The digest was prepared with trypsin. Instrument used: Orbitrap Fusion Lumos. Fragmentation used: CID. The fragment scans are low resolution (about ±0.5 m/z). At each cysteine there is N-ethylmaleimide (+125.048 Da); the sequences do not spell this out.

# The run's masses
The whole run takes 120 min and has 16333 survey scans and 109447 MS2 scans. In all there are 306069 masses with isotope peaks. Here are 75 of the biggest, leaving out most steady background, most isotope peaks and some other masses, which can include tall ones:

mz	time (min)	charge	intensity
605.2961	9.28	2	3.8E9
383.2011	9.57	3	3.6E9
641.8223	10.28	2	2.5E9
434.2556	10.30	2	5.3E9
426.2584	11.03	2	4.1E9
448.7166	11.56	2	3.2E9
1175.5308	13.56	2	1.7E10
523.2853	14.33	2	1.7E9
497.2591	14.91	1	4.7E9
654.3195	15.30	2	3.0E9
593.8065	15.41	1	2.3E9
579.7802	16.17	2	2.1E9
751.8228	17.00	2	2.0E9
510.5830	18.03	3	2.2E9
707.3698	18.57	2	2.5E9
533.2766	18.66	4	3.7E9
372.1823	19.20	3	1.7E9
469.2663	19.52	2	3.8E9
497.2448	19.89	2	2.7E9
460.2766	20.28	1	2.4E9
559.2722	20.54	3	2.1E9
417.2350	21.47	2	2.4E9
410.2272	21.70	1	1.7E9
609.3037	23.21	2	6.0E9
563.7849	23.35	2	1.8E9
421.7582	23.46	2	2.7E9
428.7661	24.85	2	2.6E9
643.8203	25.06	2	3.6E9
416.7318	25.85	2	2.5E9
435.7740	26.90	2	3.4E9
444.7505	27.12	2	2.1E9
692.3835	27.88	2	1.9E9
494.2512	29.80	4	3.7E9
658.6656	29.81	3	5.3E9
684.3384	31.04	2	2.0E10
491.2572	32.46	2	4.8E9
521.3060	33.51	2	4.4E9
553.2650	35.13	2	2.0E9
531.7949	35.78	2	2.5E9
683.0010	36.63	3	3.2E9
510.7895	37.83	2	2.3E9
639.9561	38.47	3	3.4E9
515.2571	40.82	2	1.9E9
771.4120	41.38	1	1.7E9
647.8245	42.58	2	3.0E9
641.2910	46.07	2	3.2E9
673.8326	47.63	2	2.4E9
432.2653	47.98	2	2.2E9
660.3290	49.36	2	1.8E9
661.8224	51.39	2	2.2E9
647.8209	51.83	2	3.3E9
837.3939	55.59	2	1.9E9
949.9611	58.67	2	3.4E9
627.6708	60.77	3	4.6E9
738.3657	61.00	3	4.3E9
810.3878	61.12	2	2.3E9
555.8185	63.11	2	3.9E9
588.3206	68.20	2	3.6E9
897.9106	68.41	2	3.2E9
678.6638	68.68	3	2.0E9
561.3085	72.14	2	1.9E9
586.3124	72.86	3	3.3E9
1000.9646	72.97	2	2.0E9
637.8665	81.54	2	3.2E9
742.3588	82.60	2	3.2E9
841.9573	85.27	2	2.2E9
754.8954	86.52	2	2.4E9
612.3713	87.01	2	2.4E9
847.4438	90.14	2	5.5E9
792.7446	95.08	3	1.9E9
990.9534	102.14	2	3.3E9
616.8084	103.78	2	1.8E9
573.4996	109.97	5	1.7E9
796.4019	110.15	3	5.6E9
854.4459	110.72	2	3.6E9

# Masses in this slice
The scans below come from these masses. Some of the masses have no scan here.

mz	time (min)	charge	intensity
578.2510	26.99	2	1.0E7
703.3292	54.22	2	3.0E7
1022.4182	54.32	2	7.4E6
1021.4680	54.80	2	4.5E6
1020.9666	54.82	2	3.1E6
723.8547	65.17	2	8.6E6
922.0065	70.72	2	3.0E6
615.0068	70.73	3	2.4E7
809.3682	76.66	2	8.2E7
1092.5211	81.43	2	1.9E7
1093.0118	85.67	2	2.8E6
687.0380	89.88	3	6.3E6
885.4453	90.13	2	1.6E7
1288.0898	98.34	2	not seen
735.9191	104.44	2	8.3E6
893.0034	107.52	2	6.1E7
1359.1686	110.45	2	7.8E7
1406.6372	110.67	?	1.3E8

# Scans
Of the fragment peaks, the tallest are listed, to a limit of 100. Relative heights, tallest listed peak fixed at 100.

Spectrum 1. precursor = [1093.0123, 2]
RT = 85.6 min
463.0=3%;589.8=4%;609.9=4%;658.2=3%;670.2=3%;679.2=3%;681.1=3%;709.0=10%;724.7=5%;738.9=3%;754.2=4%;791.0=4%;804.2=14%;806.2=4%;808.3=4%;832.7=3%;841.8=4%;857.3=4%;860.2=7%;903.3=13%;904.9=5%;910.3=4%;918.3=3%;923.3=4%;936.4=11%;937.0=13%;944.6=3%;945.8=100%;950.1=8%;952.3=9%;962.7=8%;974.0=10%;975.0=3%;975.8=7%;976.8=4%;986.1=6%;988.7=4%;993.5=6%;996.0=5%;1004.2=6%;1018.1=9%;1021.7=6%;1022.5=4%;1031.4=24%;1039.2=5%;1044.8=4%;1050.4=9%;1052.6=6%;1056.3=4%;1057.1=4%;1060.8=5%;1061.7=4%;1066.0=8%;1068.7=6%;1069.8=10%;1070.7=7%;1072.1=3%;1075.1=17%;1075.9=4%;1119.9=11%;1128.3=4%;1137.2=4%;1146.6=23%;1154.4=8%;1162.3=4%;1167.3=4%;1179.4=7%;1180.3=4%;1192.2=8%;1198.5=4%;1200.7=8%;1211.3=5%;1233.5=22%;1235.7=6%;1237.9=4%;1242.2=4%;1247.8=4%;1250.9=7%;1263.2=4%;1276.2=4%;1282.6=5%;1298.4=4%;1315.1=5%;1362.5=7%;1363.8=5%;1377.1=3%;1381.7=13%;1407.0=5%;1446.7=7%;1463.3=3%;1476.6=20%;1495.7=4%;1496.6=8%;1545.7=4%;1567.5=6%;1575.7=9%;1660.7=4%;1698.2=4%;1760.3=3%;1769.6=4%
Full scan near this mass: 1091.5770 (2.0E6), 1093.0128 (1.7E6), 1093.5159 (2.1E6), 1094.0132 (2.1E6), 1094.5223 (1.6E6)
Potential peptides: {"FFPAFVNESN[+0.9840]GAVNTEEGVR": "confident"}
Ions assigned:
804.2	y7
903.3	y8
1031.4	y10
1146.6	y11
1233.5	y12
1362.5	y13
1476.6	y14
1575.7	y15
945.8	y18++
463.0	b4
709.0	b6
952.3	b8
1154.4	b10
1211.3	b11
1282.6	b12
1381.7	b13
1495.7	b14
1128.3	y11-H2O
937.0	y18-H2O++
806.2	b7-NH3

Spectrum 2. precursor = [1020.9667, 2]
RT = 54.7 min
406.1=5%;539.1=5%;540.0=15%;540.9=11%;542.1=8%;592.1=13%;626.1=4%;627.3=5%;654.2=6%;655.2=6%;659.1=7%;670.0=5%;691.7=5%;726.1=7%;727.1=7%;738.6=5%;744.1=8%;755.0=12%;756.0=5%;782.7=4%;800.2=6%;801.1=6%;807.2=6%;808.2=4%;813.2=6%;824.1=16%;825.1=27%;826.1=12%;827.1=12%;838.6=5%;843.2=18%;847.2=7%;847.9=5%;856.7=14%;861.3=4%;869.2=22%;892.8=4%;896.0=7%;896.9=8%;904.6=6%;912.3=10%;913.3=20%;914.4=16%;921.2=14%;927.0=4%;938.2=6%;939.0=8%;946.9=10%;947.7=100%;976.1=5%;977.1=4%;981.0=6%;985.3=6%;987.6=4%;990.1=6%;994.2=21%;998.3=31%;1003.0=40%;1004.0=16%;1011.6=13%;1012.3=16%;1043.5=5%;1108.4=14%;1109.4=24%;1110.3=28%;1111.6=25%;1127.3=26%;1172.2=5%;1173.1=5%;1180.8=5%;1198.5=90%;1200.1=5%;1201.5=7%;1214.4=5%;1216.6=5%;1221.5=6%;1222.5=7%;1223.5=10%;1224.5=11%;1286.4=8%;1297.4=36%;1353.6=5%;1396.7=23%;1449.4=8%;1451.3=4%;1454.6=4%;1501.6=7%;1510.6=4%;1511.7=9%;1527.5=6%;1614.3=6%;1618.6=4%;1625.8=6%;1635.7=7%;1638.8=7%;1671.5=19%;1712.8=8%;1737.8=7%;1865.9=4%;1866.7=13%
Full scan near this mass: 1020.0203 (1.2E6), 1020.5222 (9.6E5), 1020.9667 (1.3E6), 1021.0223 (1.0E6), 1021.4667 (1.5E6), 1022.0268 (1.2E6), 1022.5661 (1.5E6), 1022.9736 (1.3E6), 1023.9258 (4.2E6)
Potential peptides: {"AQGIGSMVVAEENYGEGSSR": "confident"}
Ions assigned:
406.1	y4
592.1	y6
869.2	y8
998.3	y9
1127.3	y10
1198.5	y11
1297.4	y12
1396.7	y13
1527.5	y14
1671.5	y16
892.8	y17++
921.2	y18++
985.3	y19++
744.1	b8
843.2	b9
914.4	b10
1043.5	b11
1286.4	b13
1449.4	b14
1635.7	b16
1866.7	b19
1109.4	y10-H2O
1110.3	y10-NH3
1510.6	y14-NH3
912.3	y18-H2O++
627.3	b7-H2O
1618.6	b16-NH3

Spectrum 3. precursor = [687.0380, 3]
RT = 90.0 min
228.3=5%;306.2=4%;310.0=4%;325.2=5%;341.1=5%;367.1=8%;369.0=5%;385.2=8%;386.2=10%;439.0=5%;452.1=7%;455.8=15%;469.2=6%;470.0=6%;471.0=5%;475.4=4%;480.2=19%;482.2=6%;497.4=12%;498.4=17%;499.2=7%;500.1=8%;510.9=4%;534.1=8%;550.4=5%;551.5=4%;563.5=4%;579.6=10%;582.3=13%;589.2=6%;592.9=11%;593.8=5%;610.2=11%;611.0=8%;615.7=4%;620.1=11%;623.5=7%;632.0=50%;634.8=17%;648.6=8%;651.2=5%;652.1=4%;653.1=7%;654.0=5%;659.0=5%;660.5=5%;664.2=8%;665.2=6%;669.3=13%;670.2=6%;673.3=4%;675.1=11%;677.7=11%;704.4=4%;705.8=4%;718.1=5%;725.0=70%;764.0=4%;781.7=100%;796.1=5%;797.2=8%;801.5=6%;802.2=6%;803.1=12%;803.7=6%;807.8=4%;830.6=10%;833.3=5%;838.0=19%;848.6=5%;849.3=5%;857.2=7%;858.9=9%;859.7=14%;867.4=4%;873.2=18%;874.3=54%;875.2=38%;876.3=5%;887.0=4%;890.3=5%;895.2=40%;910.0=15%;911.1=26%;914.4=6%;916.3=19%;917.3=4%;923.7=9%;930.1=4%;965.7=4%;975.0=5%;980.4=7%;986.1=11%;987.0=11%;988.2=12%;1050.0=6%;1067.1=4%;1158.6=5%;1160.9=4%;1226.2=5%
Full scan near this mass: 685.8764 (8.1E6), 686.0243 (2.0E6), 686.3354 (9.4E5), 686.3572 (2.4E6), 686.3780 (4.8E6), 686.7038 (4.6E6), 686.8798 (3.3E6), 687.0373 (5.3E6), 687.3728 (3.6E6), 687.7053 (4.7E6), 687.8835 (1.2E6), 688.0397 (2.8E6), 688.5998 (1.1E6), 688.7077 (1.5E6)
Potential peptides: {"VGINLLADPVGVPSDHIEGR selected as M+1": "confident"}
Ions assigned:
455.8	y8++
632.0	y12++
725.0	y14++
781.7	y15++
838.0	y16++
895.2	y17++
634.8	y18+++
497.4	b5
610.2	b6
480.2	b5-NH3

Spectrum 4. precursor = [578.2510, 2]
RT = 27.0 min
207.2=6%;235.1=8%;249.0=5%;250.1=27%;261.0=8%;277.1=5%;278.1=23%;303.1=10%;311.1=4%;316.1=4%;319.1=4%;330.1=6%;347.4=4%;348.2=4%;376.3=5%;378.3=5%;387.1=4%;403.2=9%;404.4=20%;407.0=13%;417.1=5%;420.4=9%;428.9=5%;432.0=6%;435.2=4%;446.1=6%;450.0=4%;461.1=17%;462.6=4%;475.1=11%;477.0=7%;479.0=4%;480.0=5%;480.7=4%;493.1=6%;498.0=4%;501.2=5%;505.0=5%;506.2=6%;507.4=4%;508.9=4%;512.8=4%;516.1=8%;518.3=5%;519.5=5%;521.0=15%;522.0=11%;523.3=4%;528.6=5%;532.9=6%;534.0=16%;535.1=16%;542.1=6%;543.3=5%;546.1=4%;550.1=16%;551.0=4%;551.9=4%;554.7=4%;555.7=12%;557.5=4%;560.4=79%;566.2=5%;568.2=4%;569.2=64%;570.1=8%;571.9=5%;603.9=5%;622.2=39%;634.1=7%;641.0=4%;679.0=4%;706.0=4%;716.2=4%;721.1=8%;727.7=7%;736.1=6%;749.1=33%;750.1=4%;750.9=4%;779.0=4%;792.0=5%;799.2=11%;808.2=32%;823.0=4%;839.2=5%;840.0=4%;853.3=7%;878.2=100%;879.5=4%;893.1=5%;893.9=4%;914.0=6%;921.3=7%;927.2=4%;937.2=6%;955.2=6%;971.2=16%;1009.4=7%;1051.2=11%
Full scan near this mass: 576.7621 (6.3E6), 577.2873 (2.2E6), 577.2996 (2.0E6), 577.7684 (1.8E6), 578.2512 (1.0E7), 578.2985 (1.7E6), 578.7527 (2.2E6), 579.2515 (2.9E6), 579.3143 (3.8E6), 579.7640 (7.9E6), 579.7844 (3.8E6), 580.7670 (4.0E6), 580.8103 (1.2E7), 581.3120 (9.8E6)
Potential peptides: {"NYEDVDSWK": "confident"}
Ions assigned:
535.1	y4
634.1	y5
749.1	y6
878.2	y7
521.0	y8++
278.1	b2
407.0	b3
736.1	b6
823.0	b7
261.0	b2-NH3
505.0	b4-NH3
250.1	a2
569.2	prec-H2O++
750.1	y6 isotope

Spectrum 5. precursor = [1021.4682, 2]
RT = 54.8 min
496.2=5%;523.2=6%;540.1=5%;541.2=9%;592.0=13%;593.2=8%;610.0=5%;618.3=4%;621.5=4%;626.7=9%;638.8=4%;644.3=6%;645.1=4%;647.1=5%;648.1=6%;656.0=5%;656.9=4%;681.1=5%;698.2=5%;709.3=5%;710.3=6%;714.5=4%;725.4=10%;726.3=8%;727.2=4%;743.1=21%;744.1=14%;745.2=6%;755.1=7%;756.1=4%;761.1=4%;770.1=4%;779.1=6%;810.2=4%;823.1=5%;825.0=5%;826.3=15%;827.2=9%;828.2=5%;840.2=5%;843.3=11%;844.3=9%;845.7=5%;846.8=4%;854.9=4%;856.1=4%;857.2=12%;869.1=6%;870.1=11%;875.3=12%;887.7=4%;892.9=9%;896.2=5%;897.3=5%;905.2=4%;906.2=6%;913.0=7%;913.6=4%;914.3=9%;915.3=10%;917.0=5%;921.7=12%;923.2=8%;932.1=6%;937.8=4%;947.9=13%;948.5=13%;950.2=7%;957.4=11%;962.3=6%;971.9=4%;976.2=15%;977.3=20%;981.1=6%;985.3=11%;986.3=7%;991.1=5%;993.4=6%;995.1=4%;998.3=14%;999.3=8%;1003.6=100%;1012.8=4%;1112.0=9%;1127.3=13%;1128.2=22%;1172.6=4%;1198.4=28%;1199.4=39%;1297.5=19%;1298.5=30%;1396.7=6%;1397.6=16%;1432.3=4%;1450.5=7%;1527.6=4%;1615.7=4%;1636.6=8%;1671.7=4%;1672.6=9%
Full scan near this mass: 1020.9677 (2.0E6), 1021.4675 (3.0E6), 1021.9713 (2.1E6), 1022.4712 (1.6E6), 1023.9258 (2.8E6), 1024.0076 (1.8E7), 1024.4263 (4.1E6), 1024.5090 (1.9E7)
Potential peptides: {"AQGIGSMVVAEENYGEGSSR selected as M+1": "confident"}
Ions assigned:
592.0	y6
755.1	y7
869.1	y8
998.3	y9
1127.3	y10
1198.4	y11
1297.5	y12
1527.6	y14
1671.7	y16
892.9	y17++
985.3	y19++
843.3	b9
914.3	b10
496.2	b6-H2O
826.3	b9-NH3
827.2	b9-NH3 isotope
999.3	y9 isotope

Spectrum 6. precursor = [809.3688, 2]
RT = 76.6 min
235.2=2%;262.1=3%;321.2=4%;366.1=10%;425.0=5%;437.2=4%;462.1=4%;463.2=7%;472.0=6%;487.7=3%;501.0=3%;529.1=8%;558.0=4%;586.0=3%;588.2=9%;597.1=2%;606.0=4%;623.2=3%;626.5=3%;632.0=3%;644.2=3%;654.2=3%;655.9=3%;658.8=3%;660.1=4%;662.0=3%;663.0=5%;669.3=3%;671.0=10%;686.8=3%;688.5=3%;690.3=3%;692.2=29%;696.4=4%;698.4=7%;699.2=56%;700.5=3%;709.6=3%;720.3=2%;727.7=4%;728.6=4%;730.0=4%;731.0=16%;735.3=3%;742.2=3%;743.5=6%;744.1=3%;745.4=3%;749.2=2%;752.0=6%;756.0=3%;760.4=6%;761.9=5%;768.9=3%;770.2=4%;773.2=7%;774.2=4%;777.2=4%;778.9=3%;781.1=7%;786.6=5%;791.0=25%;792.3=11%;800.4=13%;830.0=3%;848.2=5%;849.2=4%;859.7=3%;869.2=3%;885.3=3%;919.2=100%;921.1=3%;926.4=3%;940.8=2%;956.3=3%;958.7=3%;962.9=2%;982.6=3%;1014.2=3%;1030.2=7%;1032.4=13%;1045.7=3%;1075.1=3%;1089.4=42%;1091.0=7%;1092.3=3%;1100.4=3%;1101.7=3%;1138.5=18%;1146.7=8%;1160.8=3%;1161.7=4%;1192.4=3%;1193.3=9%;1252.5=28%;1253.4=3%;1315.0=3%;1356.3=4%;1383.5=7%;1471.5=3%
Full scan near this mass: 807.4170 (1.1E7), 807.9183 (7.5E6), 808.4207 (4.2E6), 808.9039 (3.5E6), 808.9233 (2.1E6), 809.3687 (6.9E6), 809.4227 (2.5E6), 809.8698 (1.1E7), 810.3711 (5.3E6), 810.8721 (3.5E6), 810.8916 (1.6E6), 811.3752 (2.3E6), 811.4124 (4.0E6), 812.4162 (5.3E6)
Potential peptides: {"AYMYGLPYAYYDK": "confident"}
Ions assigned:
262.1	y2
425.0	y3
588.2	y4
919.2	y7
1032.4	y8
1089.4	y9
1252.5	y10
1383.5	y11
692.2	y11++
366.1	b3
529.1	b4
699.2	b6
1193.3	b10
1471.5	b12
501.0	a4
558.0	a5
800.4	prec-H2O++
1253.4	y10 isotope

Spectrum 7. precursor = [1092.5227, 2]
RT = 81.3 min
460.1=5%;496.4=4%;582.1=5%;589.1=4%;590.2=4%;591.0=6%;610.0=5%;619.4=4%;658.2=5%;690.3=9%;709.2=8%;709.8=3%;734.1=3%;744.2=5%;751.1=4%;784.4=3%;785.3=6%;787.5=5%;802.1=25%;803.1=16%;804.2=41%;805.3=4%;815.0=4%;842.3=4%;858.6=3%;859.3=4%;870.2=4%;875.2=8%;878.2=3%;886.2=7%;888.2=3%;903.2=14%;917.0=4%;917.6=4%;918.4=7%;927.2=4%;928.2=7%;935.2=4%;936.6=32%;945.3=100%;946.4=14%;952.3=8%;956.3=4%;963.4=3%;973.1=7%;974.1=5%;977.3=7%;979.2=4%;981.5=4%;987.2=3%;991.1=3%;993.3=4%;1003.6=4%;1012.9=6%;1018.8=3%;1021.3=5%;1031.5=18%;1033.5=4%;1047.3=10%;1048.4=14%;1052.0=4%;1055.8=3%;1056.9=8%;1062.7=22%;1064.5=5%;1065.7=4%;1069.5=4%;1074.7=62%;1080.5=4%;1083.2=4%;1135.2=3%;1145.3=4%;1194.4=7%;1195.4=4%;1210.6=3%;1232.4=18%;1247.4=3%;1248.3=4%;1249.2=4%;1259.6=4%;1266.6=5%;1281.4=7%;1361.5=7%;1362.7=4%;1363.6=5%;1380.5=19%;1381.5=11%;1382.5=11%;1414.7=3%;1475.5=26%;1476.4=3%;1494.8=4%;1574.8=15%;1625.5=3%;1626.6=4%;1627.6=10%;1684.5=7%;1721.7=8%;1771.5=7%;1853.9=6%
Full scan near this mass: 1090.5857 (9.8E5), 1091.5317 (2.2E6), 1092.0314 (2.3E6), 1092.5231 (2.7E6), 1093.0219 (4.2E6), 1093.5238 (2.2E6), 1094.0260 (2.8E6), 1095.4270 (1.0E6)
Against scan 1, this peptide measures about 0.98 Da lighter. Recurring here: scan 1's b6, b8, y7, y8 and y10.
Potential peptides: {"FFPAFVNESNGAVNTEEGVR": "confident"}
Ions assigned:
460.1	y4
589.1	y5
690.3	y6
804.2	y7
903.2	y8
1031.5	y10
1145.3	y11
1232.4	y12
1361.5	y13
1475.5	y14
1574.8	y15
1721.7	y16
945.3	y18++
1018.8	y19++
709.2	b6
952.3	b8
1281.4	b12
1380.5	b13
956.3	y9-H2O
936.6	y18-H2O++
935.2	b8-NH3
1021.3	b9-H2O
582.1	a5
1381.5	b13 isotope
1476.4	y14 isotope

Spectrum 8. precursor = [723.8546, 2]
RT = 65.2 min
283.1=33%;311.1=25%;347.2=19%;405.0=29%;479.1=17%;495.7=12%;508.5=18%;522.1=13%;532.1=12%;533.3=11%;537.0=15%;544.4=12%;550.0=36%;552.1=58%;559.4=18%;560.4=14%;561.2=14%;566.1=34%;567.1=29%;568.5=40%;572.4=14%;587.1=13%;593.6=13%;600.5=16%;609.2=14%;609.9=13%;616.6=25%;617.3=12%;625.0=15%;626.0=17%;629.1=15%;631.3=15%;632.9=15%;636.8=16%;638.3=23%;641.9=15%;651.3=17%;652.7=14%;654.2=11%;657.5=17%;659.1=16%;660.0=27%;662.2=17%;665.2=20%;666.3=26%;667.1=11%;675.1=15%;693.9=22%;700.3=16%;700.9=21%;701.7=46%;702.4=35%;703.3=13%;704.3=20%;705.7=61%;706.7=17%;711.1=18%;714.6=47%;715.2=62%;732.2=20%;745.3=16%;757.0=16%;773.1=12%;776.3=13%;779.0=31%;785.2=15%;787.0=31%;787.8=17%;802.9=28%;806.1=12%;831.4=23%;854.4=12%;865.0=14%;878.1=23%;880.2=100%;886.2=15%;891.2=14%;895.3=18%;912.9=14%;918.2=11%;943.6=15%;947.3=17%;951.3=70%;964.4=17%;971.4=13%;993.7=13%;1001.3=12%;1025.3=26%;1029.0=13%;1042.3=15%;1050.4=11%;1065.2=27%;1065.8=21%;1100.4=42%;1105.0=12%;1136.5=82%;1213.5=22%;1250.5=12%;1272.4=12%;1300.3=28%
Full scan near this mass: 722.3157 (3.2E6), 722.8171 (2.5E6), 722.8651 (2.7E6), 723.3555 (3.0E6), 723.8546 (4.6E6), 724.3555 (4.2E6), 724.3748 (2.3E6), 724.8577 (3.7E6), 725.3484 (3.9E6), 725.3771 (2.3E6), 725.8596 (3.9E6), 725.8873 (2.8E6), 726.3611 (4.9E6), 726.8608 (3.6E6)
Potential peptides: {"YFANATNIFTER": "confident"}
Ions assigned:
405.0	y3
552.1	y4
665.2	y5
779.0	y6
880.2	y7
951.3	y8
1065.2	y9
1136.5	y10
568.5	y10++
311.1	b2
895.3	b8
1042.3	b9
1272.4	b11
479.1	b4-NH3
550.0	b5-NH3
1025.3	b9-NH3
283.1	a2
715.2	prec-H2O++

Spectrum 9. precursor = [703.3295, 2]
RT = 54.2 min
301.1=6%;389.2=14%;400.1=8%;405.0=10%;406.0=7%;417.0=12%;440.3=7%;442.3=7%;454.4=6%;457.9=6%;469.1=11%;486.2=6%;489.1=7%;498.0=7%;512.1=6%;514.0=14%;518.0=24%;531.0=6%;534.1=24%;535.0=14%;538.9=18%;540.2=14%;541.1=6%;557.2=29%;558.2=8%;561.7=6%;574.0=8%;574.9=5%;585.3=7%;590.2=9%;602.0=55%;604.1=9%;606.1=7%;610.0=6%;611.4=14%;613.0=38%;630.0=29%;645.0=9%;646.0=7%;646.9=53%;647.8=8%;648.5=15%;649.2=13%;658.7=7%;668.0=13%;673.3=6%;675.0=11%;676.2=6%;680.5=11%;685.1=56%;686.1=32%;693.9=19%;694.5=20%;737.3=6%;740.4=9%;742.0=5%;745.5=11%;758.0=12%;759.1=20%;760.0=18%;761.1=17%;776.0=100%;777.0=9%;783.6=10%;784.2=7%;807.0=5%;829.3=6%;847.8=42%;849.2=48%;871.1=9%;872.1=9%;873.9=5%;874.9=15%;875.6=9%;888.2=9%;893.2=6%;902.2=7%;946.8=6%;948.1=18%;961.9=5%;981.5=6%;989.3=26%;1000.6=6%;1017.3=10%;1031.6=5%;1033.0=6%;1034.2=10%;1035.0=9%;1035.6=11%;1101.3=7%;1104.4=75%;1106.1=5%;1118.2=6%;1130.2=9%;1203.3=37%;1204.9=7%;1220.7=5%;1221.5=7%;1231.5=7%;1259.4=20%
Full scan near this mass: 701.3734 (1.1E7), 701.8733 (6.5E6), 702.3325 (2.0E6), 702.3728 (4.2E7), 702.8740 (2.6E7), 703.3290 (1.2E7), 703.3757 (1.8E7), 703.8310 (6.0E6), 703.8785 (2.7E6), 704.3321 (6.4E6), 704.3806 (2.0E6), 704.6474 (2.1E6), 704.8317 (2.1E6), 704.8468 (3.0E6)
Potential peptides: {"AMVDNVEEELEK": "confident"}
Ions assigned:
518.0	y4
646.9	y5
776.0	y6
989.3	y8
1104.4	y9
1203.3	y10
602.0	y10++
417.0	b4
531.0	b5
630.0	b6
759.1	b7
888.2	b8
1017.3	b9
1130.2	b10
1259.4	b11
514.0	b5-NH3
613.0	b6-NH3
742.0	b7-NH3
871.1	b8-NH3
647.8	y5 isotope
777.0	y6 isotope

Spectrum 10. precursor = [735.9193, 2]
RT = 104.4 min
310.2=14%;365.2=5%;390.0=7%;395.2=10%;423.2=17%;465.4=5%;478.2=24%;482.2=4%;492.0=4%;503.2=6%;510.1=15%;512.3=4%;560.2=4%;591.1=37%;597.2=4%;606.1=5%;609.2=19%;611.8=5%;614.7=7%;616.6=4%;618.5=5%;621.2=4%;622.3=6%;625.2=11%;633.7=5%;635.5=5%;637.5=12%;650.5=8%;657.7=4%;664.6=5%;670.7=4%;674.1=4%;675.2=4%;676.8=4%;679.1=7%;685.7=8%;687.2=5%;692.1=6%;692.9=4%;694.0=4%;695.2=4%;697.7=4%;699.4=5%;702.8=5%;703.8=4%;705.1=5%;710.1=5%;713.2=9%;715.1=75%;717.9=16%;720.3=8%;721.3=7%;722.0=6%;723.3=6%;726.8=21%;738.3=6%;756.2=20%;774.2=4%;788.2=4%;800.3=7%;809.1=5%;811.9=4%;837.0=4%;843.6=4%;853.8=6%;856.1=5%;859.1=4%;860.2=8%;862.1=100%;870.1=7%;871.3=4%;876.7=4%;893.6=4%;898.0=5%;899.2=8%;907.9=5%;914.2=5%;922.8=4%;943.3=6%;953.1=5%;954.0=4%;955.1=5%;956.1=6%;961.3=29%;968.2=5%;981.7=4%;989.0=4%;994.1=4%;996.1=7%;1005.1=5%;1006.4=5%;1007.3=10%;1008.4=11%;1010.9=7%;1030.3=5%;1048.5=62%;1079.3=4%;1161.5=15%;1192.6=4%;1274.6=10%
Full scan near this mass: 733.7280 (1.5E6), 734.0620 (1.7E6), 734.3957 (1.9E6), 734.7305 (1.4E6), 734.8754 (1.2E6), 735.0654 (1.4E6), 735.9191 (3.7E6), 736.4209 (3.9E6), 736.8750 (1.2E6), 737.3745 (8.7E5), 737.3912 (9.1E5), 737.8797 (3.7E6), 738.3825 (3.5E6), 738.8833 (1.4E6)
Potential peptides: {"PVLISVFPDINTR": "confident"}
Ions assigned:
390.0	y3
503.2	y4
715.1	y6
862.1	y7
961.3	y8
1048.5	y9
1161.5	y10
1274.6	y11
310.2	b3
423.2	b4
510.1	b5
609.2	b6
756.2	b7
943.3	y8-H2O
591.1	b6-H2O
738.3	b7-H2O
395.2	a4
482.2	a5
726.8	prec-H2O++

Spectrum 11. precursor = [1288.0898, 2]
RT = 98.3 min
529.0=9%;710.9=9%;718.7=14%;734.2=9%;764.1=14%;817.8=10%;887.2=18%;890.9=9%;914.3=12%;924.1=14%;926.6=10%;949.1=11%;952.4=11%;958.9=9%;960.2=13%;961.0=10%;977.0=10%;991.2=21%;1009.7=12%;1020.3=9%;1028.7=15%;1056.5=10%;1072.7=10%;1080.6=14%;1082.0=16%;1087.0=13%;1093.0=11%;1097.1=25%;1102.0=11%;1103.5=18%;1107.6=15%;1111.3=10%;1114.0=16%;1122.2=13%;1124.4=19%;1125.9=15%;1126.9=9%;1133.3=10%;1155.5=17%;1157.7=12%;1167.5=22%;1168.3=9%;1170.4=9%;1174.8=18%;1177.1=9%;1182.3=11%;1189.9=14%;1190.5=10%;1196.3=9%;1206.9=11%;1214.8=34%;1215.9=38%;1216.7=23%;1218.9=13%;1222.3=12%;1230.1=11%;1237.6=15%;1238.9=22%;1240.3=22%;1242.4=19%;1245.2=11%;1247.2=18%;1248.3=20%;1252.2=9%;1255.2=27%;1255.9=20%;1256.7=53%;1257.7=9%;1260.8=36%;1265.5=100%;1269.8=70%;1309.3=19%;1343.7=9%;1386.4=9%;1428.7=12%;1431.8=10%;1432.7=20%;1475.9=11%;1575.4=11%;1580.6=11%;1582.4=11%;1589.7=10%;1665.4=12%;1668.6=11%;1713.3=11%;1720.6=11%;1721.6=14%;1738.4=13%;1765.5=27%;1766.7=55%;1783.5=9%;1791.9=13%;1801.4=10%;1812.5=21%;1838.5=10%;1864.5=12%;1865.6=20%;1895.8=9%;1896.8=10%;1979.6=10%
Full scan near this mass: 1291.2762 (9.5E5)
Potential peptides: unknown

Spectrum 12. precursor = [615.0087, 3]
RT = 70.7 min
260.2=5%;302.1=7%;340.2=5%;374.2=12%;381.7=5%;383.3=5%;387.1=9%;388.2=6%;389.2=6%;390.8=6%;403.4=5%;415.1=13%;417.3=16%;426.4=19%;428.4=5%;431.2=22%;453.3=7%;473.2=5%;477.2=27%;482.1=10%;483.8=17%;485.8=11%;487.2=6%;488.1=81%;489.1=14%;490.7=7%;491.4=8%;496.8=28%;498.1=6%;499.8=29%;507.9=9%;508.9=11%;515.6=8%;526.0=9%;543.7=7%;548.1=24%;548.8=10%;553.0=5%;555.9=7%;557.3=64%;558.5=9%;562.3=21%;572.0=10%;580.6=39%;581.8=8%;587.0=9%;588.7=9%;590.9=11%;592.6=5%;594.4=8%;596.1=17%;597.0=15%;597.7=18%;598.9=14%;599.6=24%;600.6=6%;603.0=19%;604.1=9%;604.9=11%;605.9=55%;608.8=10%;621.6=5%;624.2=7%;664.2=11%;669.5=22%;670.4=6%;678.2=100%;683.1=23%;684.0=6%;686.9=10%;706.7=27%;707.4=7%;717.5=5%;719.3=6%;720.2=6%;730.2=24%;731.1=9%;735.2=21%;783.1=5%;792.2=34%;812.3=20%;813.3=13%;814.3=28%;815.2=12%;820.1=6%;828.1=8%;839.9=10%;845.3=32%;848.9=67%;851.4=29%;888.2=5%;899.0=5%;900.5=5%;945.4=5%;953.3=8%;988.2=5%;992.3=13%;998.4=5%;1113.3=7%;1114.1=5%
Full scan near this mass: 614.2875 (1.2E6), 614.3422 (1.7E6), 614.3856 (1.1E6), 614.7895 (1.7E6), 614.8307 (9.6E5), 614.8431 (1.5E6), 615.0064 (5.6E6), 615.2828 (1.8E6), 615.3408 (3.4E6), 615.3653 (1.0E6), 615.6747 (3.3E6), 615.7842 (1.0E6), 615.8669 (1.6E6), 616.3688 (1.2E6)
Potential peptides: {"RLIVNSPAFDLEGGNIK": "confident"}
Ions assigned:
260.2	y2
374.2	y3
431.2	y4
488.1	y5
730.2	y7
845.3	y8
992.3	y9
496.8	y9++
580.6	y11++
624.2	y12++
482.1	b4
851.4	b8
426.4	b8++
998.4	b9
499.8	b9++
557.3	b10++
678.2	b12++
706.7	b13++
735.2	b14++
792.2	b15++
848.9	b16++
417.3	b8-H2O++
604.9	b11-H2O++
839.9	b16-H2O++
489.1	y5 isotope
731.1	y7 isotope

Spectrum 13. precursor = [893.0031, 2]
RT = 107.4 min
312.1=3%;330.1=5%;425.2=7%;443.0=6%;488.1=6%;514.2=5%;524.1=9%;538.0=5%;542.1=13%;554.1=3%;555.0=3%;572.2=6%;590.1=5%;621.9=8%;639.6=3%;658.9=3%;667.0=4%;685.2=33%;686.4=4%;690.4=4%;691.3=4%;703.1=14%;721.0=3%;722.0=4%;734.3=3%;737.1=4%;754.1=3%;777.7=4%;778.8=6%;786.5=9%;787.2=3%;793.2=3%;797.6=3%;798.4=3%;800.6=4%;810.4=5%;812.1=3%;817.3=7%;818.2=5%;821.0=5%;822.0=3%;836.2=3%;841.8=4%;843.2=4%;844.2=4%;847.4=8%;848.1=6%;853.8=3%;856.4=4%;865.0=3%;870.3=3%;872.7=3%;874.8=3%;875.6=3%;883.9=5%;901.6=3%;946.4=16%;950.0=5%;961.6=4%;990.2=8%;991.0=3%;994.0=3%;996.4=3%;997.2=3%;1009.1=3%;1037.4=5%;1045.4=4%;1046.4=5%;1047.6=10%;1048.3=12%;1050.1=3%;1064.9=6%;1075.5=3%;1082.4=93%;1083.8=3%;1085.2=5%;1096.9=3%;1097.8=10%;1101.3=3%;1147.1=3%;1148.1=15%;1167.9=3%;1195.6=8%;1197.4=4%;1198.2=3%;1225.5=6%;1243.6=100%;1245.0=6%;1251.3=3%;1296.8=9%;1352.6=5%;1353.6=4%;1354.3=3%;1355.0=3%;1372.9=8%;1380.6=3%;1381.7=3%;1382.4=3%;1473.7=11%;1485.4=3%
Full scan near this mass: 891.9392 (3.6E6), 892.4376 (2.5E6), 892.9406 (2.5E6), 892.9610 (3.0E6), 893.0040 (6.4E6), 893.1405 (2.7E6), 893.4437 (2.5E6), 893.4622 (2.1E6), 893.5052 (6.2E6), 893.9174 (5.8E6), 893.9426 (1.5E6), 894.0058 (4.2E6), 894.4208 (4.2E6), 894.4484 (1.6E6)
Potential peptides: {"VLVTEPTVEDTISILR": "confident"}
Ions assigned:
488.1	y4
817.3	y7
946.4	y8
1045.4	y9
1243.6	y11
1372.9	y12
1473.7	y13
312.1	b3
542.1	b5
1225.5	y11-H2O
524.1	b5-H2O
818.2	y7 isotope

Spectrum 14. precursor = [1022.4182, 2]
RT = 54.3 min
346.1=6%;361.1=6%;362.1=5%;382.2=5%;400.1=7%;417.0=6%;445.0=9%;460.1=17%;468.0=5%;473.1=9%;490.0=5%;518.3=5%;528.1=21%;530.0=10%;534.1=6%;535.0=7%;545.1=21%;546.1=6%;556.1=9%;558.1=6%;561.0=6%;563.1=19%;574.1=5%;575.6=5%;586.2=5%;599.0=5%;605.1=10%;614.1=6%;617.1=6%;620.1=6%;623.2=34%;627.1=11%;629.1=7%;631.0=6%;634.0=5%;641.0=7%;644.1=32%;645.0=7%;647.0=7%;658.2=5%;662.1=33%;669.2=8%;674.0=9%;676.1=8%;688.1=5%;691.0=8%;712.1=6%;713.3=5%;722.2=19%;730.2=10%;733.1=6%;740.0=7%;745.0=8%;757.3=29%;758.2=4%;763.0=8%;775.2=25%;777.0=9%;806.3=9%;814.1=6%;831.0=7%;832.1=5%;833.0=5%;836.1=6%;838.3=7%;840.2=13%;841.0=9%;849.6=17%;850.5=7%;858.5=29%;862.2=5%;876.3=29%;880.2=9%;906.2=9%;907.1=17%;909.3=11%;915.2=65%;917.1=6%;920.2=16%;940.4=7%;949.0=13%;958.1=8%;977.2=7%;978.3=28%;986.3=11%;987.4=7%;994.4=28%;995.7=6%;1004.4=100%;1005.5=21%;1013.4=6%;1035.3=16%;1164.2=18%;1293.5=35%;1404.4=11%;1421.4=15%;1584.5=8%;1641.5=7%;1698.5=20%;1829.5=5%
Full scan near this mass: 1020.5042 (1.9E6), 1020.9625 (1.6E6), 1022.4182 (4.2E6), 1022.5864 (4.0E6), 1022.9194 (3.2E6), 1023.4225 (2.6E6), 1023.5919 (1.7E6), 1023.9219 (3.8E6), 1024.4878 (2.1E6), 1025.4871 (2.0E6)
Potential peptides: {"TLMGGYQEEDNDYSYMK": "confident"}
Ions assigned:
528.1	y4
806.3	y6
920.2	y7
1035.3	y8
518.3	y8++
1164.2	y9
1293.5	y10
1421.4	y11
1584.5	y12
1641.5	y13
1698.5	y14
1829.5	y15
915.2	y15++
346.1	b3
460.1	b5
623.2	b6
880.2	b8
1404.4	y11-NH3
906.2	y15-H2O++
605.1	b6-H2O
733.1	b7-H2O
862.2	b8-H2O
1013.4	prec-H2O++

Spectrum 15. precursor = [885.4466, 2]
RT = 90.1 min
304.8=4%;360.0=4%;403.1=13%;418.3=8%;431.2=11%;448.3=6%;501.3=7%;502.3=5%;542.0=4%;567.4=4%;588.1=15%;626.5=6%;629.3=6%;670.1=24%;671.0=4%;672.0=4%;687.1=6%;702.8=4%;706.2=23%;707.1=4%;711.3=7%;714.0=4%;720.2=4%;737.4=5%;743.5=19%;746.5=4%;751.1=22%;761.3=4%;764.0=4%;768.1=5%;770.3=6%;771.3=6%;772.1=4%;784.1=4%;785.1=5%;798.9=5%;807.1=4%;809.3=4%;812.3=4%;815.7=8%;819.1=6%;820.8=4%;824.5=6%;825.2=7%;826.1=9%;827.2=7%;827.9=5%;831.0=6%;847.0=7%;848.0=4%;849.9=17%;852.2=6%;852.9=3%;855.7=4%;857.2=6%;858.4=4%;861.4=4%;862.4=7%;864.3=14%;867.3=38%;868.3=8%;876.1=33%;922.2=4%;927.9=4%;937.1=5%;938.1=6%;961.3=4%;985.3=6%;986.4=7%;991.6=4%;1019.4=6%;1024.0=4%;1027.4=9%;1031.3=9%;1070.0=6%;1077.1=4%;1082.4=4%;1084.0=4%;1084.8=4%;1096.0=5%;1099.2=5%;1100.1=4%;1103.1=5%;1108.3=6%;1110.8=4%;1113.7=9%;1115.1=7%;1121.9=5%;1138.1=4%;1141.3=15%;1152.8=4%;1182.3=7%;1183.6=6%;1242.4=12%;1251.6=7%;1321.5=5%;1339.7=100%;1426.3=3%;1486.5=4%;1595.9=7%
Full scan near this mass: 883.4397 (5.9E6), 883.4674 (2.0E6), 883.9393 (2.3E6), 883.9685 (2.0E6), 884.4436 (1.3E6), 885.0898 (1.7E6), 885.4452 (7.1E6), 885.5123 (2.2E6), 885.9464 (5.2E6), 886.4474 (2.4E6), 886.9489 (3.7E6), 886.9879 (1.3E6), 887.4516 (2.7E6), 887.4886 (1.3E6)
Potential peptides: {"APDFPTGGYIYGISGVR": "confident"}
Ions assigned:
418.3	y4
588.1	y6
751.1	y7
864.3	y8
1027.4	y9
1141.3	y11
1242.4	y12
1339.7	y13
670.1	y13++
1486.5	y14
849.9	y16++
431.2	b4
629.3	b6
1019.4	b10
1182.3	b11
1321.5	y13-H2O
403.1	a4
876.1	prec-H2O++

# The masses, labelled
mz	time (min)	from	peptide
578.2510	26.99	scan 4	NYEDVDSWK
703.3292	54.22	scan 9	AMVDNVEEELEK
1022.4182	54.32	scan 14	TLMGGYQEEDNDYSYMK
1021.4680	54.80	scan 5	AQGIGSMVVAEENYGEGSSR selected as M+1
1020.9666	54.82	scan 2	AQGIGSMVVAEENYGEGSSR
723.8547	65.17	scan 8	YFANATNIFTER
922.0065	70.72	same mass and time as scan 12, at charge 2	RLIVNSPAFDLEGGNIK
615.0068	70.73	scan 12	RLIVNSPAFDLEGGNIK
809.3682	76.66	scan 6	AYMYGLPYAYYDK
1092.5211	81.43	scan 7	FFPAFVNESNGAVNTEEGVR
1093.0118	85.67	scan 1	FFPAFVNESN[+0.9840]GAVNTEEGVR
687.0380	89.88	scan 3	VGINLLADPVGVPSDHIEGR selected as M+1
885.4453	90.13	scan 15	APDFPTGGYIYGISGVR
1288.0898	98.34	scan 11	unlabelled
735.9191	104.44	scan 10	PVLISVFPDINTR
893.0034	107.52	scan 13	VLVTEPTVEDTISILR
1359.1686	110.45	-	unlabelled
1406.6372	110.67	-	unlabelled